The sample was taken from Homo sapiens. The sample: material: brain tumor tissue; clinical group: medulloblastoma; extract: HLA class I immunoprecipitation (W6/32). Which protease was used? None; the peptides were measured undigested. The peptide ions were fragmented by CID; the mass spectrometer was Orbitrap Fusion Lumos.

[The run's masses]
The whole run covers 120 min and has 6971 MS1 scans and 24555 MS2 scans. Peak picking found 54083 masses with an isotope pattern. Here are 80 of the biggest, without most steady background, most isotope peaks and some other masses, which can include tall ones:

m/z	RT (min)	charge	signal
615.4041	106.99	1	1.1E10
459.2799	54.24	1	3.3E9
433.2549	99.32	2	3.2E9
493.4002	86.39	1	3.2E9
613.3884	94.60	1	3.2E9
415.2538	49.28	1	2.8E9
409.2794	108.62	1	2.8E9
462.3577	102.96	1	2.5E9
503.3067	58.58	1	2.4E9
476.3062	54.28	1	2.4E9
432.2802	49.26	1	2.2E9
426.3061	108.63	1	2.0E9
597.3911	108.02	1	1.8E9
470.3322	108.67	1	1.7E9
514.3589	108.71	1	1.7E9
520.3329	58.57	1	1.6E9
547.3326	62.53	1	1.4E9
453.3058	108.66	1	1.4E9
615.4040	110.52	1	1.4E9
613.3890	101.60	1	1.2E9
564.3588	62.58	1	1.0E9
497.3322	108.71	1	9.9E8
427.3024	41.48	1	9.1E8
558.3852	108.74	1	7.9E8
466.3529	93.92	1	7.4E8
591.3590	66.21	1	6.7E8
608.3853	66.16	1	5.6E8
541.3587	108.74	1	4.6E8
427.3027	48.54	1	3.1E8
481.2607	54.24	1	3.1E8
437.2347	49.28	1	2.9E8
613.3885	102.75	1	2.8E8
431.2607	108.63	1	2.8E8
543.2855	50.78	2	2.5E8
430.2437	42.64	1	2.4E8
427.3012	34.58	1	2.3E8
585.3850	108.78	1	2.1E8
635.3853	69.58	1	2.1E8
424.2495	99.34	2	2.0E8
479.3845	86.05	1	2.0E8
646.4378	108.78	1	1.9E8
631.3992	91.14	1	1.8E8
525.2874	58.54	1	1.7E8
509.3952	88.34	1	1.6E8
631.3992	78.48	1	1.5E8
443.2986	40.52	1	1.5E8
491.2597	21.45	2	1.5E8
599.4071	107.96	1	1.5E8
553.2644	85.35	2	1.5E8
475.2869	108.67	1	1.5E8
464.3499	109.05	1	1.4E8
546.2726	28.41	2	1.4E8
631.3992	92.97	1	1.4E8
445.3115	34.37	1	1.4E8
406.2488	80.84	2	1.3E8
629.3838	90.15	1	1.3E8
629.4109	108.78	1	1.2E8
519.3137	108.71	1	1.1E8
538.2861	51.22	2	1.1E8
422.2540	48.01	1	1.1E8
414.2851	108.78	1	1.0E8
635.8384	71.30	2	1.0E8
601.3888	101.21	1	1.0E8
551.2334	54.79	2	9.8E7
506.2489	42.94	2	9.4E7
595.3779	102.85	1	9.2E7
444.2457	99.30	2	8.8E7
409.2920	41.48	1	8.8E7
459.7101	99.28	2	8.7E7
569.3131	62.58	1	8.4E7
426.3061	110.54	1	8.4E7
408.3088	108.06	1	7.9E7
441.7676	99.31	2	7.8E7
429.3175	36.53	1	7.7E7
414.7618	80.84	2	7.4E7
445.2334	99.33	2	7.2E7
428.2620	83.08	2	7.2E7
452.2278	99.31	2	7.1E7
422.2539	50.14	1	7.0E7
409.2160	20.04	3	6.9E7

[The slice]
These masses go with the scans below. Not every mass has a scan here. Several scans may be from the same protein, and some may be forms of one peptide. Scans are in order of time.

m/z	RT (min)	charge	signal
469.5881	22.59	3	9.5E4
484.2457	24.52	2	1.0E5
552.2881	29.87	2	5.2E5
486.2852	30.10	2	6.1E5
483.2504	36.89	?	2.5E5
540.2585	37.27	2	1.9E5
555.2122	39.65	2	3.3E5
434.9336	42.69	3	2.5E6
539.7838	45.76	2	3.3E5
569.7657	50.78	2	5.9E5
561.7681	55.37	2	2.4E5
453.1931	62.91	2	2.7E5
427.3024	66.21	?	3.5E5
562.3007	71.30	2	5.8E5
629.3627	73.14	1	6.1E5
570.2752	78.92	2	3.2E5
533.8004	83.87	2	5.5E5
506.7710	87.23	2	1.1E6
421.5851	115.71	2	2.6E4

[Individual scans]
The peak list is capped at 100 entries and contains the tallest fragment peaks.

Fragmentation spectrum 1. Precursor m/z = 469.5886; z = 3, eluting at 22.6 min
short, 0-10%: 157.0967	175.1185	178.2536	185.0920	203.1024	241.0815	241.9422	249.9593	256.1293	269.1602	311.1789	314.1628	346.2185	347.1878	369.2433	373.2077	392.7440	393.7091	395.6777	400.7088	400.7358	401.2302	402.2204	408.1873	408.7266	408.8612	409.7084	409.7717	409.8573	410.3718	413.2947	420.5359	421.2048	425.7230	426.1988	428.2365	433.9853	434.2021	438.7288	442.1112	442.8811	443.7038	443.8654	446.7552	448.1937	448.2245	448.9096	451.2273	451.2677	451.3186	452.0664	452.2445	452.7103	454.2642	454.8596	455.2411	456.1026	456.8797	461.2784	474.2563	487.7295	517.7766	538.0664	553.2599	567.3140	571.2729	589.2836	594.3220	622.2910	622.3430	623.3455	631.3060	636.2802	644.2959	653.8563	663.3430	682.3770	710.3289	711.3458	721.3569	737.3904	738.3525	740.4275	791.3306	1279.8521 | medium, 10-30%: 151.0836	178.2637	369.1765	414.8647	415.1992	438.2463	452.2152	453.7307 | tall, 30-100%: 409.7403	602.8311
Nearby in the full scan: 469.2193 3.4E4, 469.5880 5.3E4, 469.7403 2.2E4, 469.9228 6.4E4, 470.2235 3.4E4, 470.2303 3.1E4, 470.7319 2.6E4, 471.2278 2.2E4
Proposed peptide: TTAVTDPRYRAR
Assignment confidence: 99%
Peak annotations:
y1 +R	175.1185
y6++	409.7403
y8++ +TD	517.7766
y9++ +V	567.3140
y10++ +A	602.8311
y10+++	402.2204
b2 +TT	203.1024
b4 +AV	373.2077
b5 +T	474.2563
b6 +D	589.2836
y6-NH3++	401.2302
y10-NH3++	594.3220
b2-H2O	185.0920
b3-H2O	256.1293
b6-H2O	571.2729

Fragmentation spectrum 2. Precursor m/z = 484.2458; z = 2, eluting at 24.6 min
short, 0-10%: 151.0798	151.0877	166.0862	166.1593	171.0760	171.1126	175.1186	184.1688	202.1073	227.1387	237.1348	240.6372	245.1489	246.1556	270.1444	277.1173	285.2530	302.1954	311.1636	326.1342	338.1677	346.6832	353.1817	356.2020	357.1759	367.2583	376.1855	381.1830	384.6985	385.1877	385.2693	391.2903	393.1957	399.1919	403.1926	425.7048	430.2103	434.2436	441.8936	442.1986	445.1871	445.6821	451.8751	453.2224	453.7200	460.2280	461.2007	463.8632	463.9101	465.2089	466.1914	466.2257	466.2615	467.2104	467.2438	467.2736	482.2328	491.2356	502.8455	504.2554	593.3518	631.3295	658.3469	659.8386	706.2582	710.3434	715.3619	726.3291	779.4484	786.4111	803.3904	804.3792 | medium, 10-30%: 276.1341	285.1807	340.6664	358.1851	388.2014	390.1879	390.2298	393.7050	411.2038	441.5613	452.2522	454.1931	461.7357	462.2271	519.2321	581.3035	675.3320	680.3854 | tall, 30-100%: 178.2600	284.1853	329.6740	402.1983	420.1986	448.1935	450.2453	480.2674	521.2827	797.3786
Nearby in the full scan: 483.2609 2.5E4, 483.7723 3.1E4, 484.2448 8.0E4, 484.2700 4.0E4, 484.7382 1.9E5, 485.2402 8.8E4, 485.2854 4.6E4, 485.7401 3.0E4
Proposed peptide: VASEVRSGY
Assignment confidence: 90%
Peak annotations:
y3 +SGY	326.1342
y4 +R	482.2328
y5 +V	581.3035
y6 +E	710.3434
y7 +S	797.3786
y7++	399.1919
b2 +VA	171.1126
b8	786.4111
b8++	393.7050
y4-NH3	465.2089
y7-H2O++	390.1879
y8-H2O++	425.7048
b8-H2O++	384.6985
Probable co-eluting peptide: STVSLPAHR, charge 2, m/z 484.27; its peaks: y1 175.1186, y4 480.2674, y5 593.3518, y6 680.3854, y7 779.4484

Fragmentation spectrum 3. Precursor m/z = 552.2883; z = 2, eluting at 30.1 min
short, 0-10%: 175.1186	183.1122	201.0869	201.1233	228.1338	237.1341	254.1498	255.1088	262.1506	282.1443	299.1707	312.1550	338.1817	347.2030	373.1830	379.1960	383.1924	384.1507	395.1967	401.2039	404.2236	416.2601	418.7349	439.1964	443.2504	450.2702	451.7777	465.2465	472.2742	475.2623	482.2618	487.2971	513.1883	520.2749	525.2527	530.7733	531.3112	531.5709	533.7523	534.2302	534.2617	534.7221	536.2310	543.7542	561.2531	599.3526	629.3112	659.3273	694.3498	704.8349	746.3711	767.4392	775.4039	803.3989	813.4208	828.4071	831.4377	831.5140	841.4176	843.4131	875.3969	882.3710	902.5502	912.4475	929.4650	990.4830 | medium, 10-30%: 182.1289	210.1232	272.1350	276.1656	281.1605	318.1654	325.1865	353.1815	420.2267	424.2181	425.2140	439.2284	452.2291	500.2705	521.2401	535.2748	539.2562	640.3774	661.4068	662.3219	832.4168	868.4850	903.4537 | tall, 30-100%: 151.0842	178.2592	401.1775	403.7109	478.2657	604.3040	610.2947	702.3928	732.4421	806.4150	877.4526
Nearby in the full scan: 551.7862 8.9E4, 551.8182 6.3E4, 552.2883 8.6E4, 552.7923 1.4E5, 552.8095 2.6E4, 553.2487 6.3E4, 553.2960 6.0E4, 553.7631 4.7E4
Proposed peptide: LSAEVEQATR
Assignment confidence: 90%
Peak annotations:
y1 +R	175.1186
y2 +T	276.1656
y3 +A	347.2030
y4 +Q	475.2623
y5 +E	604.3040
y7 +EV	832.4168
y8 +A	903.4537
y8++	452.2291
y9 +S	990.4830
b2 +LS	201.1233
b4 +AE	401.2039
b5 +V	500.2705
b6 +E	629.3112
b8 +QA	828.4071
b9 +T	929.4650
b2-H2O	183.1122
b3-H2O	254.1498
b4-H2O	383.1924
b5-H2O	482.2618
a5	472.2742

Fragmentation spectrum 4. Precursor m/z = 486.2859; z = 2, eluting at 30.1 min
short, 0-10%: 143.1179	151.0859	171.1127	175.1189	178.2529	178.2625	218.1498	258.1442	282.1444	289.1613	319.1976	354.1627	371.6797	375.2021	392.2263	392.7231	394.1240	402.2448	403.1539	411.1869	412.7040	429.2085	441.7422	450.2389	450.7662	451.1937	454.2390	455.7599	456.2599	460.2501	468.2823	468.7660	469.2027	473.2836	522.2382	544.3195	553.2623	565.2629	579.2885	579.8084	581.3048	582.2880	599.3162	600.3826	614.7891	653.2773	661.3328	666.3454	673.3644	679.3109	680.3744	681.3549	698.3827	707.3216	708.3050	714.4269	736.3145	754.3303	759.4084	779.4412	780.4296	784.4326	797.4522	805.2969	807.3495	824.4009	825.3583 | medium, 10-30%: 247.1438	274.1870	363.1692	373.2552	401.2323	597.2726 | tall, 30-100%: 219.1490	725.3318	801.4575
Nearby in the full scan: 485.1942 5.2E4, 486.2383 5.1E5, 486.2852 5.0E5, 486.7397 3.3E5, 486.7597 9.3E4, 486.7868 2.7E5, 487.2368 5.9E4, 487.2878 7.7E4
Proposed peptide: AVSNNIVVR
Assignment confidence: 99%
Peak annotations:
y1 +R	175.1189
y2 +V	274.1870
y3 +V	373.2552
y5 +NI	600.3826
y6 +N	714.4269
y7 +S	801.4575
y7++	401.2323
y8++ +V	450.7662
b2 +AV	171.1127
b3 +S	258.1442
b6 +NNI	599.3162
b7 +V	698.3827
b8 +V	797.4522
y7-NH3	784.4326
y7-H2O++	392.2263
y7-NH3++	392.7231
b5-NH3	469.2027
b6-H2O	581.3048
b6-NH3	582.2880
b7-H2O	680.3744
b7-NH3	681.3549
b8-H2O	779.4412
b8-NH3	780.4296
a2	143.1179
internal-SNNI	429.2085
Probable co-eluting peptide: FVQM[Oxidation]MTAK, charge 2, m/z 486.24; its peaks: y2 218.1498, b2 247.1438, y3 319.1976, b3 375.2021, y4 450.2389, b4 522.2382, y5 597.2726, b5 653.2773, y6 725.3318, b6 754.3303, y7 824.4009, b7 825.3583

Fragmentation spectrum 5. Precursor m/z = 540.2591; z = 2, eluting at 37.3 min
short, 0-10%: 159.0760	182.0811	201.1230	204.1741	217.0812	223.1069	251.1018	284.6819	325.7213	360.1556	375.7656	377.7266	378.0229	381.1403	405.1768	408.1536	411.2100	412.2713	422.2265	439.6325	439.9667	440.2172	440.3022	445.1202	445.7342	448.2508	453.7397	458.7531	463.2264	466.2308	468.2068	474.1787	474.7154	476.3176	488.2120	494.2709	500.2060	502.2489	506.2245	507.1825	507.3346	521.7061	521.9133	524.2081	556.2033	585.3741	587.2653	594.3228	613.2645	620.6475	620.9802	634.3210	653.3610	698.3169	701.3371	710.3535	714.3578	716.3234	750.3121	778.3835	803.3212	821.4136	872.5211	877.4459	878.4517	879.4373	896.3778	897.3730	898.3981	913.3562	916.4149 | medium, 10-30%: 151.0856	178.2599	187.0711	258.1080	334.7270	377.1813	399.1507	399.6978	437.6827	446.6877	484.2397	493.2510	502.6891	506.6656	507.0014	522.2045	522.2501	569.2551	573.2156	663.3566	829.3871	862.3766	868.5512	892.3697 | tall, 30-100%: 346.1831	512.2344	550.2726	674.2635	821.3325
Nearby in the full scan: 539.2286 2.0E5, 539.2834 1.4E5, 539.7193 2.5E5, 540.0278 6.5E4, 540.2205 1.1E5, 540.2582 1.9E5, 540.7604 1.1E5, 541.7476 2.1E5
Proposed peptide: EATDIGFGNR
Assignment confidence: 99%
Peak annotations:
y3 +GNR	346.1831
y4 +F	493.2510
y5 +G	550.2726
y6 +I	663.3566
y7 +D	778.3835
y8 +T	879.4373
y8++	440.2172
b6	587.2653
b4-H2O	399.1507
b5-H2O	512.2344
b6-H2O	569.2551
b7-H2O	716.3234

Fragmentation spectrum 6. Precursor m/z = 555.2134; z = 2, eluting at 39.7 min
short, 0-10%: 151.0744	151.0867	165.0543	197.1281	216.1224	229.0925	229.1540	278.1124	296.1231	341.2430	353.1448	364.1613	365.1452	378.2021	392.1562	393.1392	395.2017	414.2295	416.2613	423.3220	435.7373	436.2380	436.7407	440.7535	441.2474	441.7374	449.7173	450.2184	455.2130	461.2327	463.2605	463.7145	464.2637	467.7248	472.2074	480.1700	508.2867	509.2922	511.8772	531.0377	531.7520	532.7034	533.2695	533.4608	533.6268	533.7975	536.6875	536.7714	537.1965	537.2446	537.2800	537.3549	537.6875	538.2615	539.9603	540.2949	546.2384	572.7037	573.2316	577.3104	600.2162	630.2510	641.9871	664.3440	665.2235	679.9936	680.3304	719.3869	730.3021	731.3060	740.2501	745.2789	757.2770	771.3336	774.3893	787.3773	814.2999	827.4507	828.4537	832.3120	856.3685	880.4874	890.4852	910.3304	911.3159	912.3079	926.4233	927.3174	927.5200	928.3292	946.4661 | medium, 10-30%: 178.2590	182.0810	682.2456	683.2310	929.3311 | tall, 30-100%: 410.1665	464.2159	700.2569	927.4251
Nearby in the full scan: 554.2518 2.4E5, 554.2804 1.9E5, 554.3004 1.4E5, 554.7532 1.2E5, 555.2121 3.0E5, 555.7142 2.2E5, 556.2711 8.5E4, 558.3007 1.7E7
Proposed peptide: YNSDGYGGNY
Assignment confidence: 99%
Peak annotations:
y1 +Y	182.0810
y2 +N	296.1231
y3 +G	353.1448
y4 +G	410.1665
y5 +Y	573.2316
y6 +G	630.2510
y7 +D	745.2789
y8 +S	832.3120
b2 +YN	278.1124
b3 +S	365.1452
b4 +D	480.1700
b5 +G	537.1965
b6 +Y	700.2569
b7 +G	757.2770
b8 +G	814.2999
y4-H2O	392.1562
y4-NH3	393.1392
y9-NH3	929.3311
b6-H2O	682.2456
b6-NH3	683.2310
b7-NH3	740.2501
b9-H2O	910.3304
b9-NH3	911.3159
internal-GGN	229.0925

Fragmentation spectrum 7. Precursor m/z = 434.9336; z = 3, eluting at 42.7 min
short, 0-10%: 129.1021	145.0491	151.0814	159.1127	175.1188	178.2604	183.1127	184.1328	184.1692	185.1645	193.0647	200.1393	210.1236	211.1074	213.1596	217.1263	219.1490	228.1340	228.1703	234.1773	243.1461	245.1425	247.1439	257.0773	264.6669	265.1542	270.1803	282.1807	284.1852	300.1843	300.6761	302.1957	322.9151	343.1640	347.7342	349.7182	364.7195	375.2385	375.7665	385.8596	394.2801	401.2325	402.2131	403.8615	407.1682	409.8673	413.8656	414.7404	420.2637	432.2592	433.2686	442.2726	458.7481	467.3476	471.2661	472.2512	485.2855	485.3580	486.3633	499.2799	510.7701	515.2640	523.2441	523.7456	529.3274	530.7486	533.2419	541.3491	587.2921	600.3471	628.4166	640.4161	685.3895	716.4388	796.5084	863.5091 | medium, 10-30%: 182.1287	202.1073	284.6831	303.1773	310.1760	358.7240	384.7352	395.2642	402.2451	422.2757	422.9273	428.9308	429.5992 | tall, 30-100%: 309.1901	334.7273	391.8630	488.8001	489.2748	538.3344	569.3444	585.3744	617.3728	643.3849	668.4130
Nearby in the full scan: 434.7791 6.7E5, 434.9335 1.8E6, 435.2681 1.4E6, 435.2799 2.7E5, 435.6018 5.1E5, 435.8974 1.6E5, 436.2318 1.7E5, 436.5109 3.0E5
Proposed peptide: QVVIFVKSVQR
Assignment confidence: 99%
Peak annotations:
y1 +R	175.1188
y2 +Q	303.1773
y3 +V	402.2451
y4 +S	489.2748
y4++	245.1425
y5 +K	617.3728
y5++	309.1901
y6 +V	716.4388
y6++	358.7240
y7 +F	863.5091
y7++	432.2592
y8++ +I	488.8001
y9++ +V	538.3344
b2 +QV	228.1340
y4-H2O	471.2661
y4-NH3	472.2512
y5-NH3	600.3471
y5-H2O++	300.1843
y5-NH3++	300.6761
y6-H2O++	349.7182
y9-H2O++	529.3274
b2-H2O	210.1236
b2-NH3	211.1074
b3-NH3	310.1760
b4-H2O	422.2757
b5-H2O	569.3444
b6-H2O	668.4130
b7-H2O	796.5084
b8-H2O++	442.2726
a2	200.1393
precursor-H2O+++	428.9308
internal-VI-CO	185.1645
internal-VI	213.1596
internal-FV-CO	219.1490
internal-VK	228.1703
internal-FV	247.1439
internal-FVK	375.2385

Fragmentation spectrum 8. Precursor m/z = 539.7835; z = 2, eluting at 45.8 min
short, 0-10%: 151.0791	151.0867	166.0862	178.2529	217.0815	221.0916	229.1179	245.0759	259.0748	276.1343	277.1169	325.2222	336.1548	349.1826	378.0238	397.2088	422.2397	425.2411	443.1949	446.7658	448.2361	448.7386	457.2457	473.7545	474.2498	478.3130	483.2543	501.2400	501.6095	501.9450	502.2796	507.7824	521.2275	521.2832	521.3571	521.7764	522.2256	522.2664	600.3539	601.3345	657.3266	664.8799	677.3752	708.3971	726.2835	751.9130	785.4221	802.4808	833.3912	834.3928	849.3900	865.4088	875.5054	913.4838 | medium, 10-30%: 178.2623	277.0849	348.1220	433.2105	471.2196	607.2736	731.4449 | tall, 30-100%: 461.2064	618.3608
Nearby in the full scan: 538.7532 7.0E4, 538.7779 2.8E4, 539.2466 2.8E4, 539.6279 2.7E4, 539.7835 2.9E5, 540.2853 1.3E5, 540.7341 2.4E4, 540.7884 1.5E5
Proposed peptide: M[Oxidation]EAIPVKQF
Assignment confidence: 99%
Peak annotations:
y1 +F	166.0862
y3 +KQ	422.2397
y5 +PV	618.3608
y6 +I	731.4449
y7 +A	802.4808
b2 +M[Oxidation]E	277.0849
b3 +A	348.1220
b4 +I	461.2064
b6 +PV	657.3266
b7 +K	785.4221
b8 +Q	913.4838
b8++	457.2457
y2-H2O	276.1343
y2-NH3	277.1169
y5-NH3	601.3345
b2-H2O	259.0748
b4-CH4SO	397.2088
b4-H2O	443.1949
b8-H2O++	448.2361
a4	433.2105
precursor-CH4SO++	507.7824
internal-PVK	325.2222

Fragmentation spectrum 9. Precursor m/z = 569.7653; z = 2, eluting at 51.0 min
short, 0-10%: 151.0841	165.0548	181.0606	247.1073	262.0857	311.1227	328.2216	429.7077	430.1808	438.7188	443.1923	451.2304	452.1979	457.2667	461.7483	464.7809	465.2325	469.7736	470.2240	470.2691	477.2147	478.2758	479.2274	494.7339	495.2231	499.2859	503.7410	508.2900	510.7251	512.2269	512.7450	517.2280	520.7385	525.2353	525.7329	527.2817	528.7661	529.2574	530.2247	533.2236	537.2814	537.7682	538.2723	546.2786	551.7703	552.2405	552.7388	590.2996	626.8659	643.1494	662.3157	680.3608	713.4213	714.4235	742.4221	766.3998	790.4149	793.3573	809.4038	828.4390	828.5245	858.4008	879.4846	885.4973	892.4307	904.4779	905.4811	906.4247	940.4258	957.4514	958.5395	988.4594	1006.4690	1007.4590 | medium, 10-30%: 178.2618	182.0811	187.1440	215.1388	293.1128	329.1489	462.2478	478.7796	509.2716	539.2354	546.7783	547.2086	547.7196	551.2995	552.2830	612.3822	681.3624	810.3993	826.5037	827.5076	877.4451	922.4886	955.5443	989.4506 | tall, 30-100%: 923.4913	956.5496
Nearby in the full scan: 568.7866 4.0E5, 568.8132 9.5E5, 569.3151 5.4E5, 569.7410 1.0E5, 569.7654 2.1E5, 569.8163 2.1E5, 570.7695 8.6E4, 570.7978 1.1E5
Proposed peptide: NM[Oxidation]SKIGYFY
Assignment confidence: 90%
Peak annotations:
y1 +Y	182.0811
y2 +F	329.1489
y5 +IGY	662.3157
y6 +K	790.4149
y7 +S	877.4451
y8++ +M[Oxidation]	512.7450
b2 +NM[Oxidation]	262.0857
b4 +SK	477.2147
b5 +I	590.2996
b8 +GYF	957.4514
b8++	479.2274
y8-H2O	1006.4690
y8-NH3	1007.4590
y8-H2O++	503.7410
b7-NH3	793.3573
b8-NH3	940.4258
b8-H2O++	470.2240
precursor-CH4SO++	537.7682
precursor-CH4SO++ M+1	538.2723
Probable co-eluting peptide: TLLEKQLEY, charge 2, m/z 568.81; its peaks: b2 215.1388, y2 311.1227, b3 328.2216, b4 457.2667, y5 680.3608, b6 713.4213, y6 809.4038, b7 826.5037, y7 922.4886, b8 955.5443

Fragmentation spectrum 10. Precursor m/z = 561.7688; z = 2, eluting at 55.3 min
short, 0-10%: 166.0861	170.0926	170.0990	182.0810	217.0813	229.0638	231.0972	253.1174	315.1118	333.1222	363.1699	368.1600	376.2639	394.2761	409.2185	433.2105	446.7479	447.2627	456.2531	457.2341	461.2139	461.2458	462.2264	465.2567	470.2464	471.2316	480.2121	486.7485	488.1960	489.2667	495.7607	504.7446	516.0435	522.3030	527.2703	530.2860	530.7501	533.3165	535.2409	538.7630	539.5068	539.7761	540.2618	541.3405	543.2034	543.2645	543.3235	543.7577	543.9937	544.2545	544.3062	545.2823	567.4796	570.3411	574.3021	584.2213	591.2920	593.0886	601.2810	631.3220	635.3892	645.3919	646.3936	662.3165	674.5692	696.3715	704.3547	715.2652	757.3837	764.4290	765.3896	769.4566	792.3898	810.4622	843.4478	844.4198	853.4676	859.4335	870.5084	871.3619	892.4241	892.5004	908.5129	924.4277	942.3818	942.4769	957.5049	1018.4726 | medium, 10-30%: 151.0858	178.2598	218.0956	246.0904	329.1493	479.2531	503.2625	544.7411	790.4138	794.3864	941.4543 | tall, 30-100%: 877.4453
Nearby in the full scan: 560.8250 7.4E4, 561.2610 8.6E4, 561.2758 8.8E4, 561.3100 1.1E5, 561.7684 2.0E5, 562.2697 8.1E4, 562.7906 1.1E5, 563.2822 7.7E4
Against scan 9, this peptide measures about 15.99 Da lighter. Shared peaks include that scan's y1, y2, y5, y6 and y7. Shifted by that mass, divided by the ion's charge: that scan's b2 to 246.0904, b4 to 461.2139, b5 to 574.3021, b8 to 941.4543, b8++ to 471.2316.
Proposed peptide: NMSKIGYFY
Assignment confidence: 99%
Peak annotations:
y1 +Y	182.0810
y2 +F	329.1493
y5 +IGY	662.3165
y6 +K	790.4138
y7 +S	877.4453
y8++ +M	504.7446
b2 +NM	246.0904
b3 +S	333.1222
b4 +K	461.2139
b5 +I	574.3021
b6 +G	631.3220
b7 +Y	794.3864
b8 +F	941.4543
b8++	471.2316
y7-H2O	859.4335
b2-NH3	229.0638
b3-H2O	315.1118
b8-NH3	924.4277
b8-H2O++	462.2264
a2	218.0956
internal-GYF	368.1600

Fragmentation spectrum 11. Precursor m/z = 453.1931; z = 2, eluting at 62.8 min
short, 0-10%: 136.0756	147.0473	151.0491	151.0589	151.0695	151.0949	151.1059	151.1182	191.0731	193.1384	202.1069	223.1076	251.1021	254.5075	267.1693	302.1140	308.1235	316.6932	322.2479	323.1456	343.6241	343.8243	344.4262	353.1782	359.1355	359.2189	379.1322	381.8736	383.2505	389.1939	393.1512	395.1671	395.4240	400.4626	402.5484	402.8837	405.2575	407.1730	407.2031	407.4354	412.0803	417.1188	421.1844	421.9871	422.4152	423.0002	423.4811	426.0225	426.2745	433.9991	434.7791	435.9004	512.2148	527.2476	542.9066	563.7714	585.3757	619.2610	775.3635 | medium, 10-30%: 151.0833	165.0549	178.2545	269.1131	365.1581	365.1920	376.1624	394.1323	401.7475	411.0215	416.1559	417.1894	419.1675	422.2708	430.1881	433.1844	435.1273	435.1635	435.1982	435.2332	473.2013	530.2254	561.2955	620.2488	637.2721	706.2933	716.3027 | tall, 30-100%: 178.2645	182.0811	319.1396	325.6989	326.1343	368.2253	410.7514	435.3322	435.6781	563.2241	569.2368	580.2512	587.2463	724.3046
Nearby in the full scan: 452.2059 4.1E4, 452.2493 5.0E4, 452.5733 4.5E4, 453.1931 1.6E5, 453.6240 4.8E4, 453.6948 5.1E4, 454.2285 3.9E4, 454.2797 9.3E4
Proposed peptide: NGFGGFGSY
Assignment confidence: 99%
Peak annotations:
y1 +Y	182.0811
y2 +S	269.1131
y3 +G	326.1343
y4 +F	473.2013
y5 +G	530.2254
y6 +G	587.2463
b3 +NGF	319.1396
b4 +G	376.1624
b5 +G	433.1844
b6 +F	580.2512
b7 +G	637.2721
b8 +S	724.3046
y2-H2O	251.1021
y3-H2O	308.1235
y5-H2O	512.2148
y6-H2O	569.2368
y7-H2O	716.3027
b3-NH3	302.1140
b4-NH3	359.1355
b5-NH3	416.1559
b6-NH3	563.2241
b7-H2O	619.2610
b7-NH3	620.2488
b8-H2O	706.2933
imm. Y	136.0756

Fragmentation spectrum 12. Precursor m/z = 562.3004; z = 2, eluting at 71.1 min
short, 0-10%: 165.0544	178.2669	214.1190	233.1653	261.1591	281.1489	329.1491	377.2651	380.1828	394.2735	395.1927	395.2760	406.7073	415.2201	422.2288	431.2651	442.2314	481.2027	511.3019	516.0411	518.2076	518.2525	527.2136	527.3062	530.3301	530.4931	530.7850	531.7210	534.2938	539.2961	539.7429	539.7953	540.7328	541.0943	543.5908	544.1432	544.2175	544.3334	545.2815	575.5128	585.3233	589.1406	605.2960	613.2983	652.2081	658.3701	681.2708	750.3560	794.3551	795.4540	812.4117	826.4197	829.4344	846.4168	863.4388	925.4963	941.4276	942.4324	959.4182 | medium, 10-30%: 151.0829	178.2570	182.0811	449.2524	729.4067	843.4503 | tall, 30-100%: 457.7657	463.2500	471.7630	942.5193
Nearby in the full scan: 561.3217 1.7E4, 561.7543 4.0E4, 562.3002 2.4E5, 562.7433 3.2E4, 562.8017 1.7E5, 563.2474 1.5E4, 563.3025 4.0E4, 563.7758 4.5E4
Proposed peptide: LFIHFANVY
Assignment confidence: 99%
Peak annotations:
y1 +Y	182.0811
y2 +V	281.1489
y3 +N	395.1927
y5 +FA	613.2983
y6 +H	750.3560
y7 +I	863.4388
b2 +LF	261.1591
b4 +IH	511.3019
b5 +F	658.3701
b6 +A	729.4067
b7 +N	843.4503
b7++	422.2288
b8 +V	942.5193
b8++	471.7630
y7-NH3	846.4168
b7-NH3	826.4197
b8-NH3	925.4963
b8-NH3++	463.2500
a2	233.1653
internal-NV	214.1190

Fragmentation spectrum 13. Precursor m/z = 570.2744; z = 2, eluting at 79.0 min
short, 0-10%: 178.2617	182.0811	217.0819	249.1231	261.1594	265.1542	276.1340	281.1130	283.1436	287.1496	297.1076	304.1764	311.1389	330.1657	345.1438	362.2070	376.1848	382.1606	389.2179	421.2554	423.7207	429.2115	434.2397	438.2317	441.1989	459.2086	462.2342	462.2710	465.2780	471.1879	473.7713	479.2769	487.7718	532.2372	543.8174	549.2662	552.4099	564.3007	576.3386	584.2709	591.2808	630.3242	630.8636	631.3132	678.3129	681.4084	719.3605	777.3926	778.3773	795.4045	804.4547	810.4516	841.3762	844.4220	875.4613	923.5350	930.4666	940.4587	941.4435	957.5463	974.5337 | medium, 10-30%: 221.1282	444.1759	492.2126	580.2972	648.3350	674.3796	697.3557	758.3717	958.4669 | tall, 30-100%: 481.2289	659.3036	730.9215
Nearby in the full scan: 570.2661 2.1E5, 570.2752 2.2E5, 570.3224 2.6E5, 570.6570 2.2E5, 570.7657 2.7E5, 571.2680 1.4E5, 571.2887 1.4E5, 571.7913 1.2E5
Proposed peptide: ALNYSVFYY
Assignment confidence: 99%
Peak annotations:
y1 +Y	182.0811
y2 +Y	345.1438
y3 +F	492.2126
y4 +V	591.2808
y5 +S	678.3129
y6 +Y	841.3762
b4	462.2342
b5 +S	549.2662
b6 +V	648.3350
b7 +F	795.4045
b8 +Y	958.4669
b5-NH3	532.2372
b6-H2O	630.3242
b6-NH3	631.3132
b7-H2O	777.3926
b7-NH3	778.3773
b8-H2O	940.4587
b8-NH3	941.4435
a4	434.2397
a8	930.4666
Probable co-eluting peptide: SEIELFRVF, charge 2, m/z 570.31; its peaks: b2 217.0819, y2 265.1542, b3 330.1657, y3 421.2554, b4 459.2086, y5 681.4084, b6 719.3605, y6 810.4516, b7 875.4613, y7 923.5350, b8 974.5337

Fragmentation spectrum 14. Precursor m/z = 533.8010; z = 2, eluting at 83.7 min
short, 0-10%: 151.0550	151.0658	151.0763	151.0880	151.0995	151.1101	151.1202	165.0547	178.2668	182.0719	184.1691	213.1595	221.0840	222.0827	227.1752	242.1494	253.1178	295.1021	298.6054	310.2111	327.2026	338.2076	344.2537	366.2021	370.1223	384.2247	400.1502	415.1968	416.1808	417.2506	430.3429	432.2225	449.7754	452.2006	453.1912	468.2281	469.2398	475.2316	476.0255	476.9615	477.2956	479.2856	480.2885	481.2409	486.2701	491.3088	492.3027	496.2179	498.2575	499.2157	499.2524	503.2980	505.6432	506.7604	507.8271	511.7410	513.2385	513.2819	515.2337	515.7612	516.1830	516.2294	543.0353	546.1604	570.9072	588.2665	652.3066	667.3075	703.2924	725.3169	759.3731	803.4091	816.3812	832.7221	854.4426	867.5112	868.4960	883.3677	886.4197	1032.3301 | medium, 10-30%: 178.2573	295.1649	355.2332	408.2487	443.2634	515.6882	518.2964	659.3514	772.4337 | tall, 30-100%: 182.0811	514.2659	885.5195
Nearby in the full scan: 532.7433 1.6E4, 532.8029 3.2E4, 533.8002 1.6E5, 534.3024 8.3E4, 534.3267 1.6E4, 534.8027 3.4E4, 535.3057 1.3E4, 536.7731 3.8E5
Proposed peptide: LVNGFQLLY
Assignment confidence: 99%
Peak annotations:
y1 +Y	182.0811
y2 +L	295.1649
y3 +L	408.2487
y7	854.4426
b2 +LV	213.1595
b3 +N	327.2026
b4 +G	384.2247
b6 +FQ	659.3514
b7 +L	772.4337
b8 +L	885.5195
y4-H2O	518.2964
b5-H2O	513.2819
b5-NH3	514.2659
b8-H2O	867.5112
b8-NH3	868.4960
internal-LL	227.1752
internal-QL	242.1494
internal-QLL	355.2332

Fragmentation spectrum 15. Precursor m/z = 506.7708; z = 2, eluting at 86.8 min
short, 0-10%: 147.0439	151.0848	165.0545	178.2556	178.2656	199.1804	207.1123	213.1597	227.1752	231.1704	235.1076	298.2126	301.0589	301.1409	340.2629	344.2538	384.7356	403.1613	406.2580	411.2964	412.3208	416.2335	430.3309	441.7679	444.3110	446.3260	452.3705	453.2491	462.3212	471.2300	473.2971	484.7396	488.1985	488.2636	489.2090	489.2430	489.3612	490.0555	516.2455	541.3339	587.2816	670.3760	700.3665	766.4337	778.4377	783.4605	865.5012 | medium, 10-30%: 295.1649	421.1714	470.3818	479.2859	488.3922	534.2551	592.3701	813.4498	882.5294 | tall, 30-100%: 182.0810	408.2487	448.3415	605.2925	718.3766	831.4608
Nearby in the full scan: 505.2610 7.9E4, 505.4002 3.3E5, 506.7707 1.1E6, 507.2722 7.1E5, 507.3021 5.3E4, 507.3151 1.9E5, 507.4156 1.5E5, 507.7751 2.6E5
Proposed peptide: SFGELALIY
Assignment confidence: 99%
Peak annotations:
y1 +Y	182.0810
y2 +I	295.1649
y3 +L	408.2487
y4 +A	479.2859
y5 +L	592.3701
y7 +GE	778.4377
b2 +SF	235.1076
b4 +GE	421.1714
b5 +L	534.2551
b6 +A	605.2925
b7 +L	718.3766
b8 +I	831.4608
b4-H2O	403.1613
b5-H2O	516.2455
b6-H2O	587.2816
b7-H2O	700.3665
b8-H2O	813.4498
a2	207.1123
internal-LI-CO	199.1804
internal-LI	227.1752
internal-LAL	298.2126
internal-LALI	411.2964

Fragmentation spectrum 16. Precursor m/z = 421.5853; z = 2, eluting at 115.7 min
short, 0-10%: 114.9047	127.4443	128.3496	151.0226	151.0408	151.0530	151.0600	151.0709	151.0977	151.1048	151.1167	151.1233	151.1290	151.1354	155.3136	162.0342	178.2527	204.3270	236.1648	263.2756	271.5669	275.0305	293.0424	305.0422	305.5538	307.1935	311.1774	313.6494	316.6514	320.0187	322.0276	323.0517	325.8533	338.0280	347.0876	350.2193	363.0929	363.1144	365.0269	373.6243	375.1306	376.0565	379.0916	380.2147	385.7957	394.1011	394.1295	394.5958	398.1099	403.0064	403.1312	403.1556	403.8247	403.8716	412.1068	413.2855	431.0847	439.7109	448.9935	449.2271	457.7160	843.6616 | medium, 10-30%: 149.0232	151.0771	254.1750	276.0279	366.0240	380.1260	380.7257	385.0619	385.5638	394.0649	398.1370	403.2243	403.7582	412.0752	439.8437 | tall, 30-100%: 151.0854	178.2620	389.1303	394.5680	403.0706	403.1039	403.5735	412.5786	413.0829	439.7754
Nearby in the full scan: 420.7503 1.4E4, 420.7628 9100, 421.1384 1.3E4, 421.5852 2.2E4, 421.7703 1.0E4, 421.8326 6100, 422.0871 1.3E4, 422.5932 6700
Proposed peptide: no confident match

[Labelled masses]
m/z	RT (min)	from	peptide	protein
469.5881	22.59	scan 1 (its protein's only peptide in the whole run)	TTAVTDPRYRAR	AMOTL2 (rests on one peptide)
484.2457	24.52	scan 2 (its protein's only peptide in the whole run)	VASEVRSGY	LSR (rests on one peptide)
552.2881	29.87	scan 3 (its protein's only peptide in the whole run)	LSAEVEQATR	ATP6V1G2 (rests on one peptide)
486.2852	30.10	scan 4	AVSNNIVVR	NRCAM
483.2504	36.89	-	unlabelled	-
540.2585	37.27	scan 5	EATDIGFGNR	PTPN12
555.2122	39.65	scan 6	YNSDGYGGNY	DDX3X (or a close relative)
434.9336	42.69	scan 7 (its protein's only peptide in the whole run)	QVVIFVKSVQR	DDX39B (rests on one peptide)
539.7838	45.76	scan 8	M[Oxidation]EAIPVKQF	PTPRG
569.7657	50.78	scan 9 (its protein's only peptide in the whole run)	NM[Oxidation]SKIGYFY	PSMG2 (rests on one peptide)
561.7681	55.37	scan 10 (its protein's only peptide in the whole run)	NMSKIGYFY	PSMG2 (rests on one peptide)
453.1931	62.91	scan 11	NGFGGFGSY	HNRNPA0
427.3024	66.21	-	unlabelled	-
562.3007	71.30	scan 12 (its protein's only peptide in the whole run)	LFIHFANVY	STIMATE (rests on one peptide)
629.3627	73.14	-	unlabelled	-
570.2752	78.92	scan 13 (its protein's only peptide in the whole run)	ALNYSVFYY	YWHAG (rests on one peptide)
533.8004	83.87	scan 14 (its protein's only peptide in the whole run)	LVNGFQLLY	TM7SF2 (rests on one peptide)
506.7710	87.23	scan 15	SFGELALIY	PRKAR1A (or a close relative)
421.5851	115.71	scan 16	unlabelled	-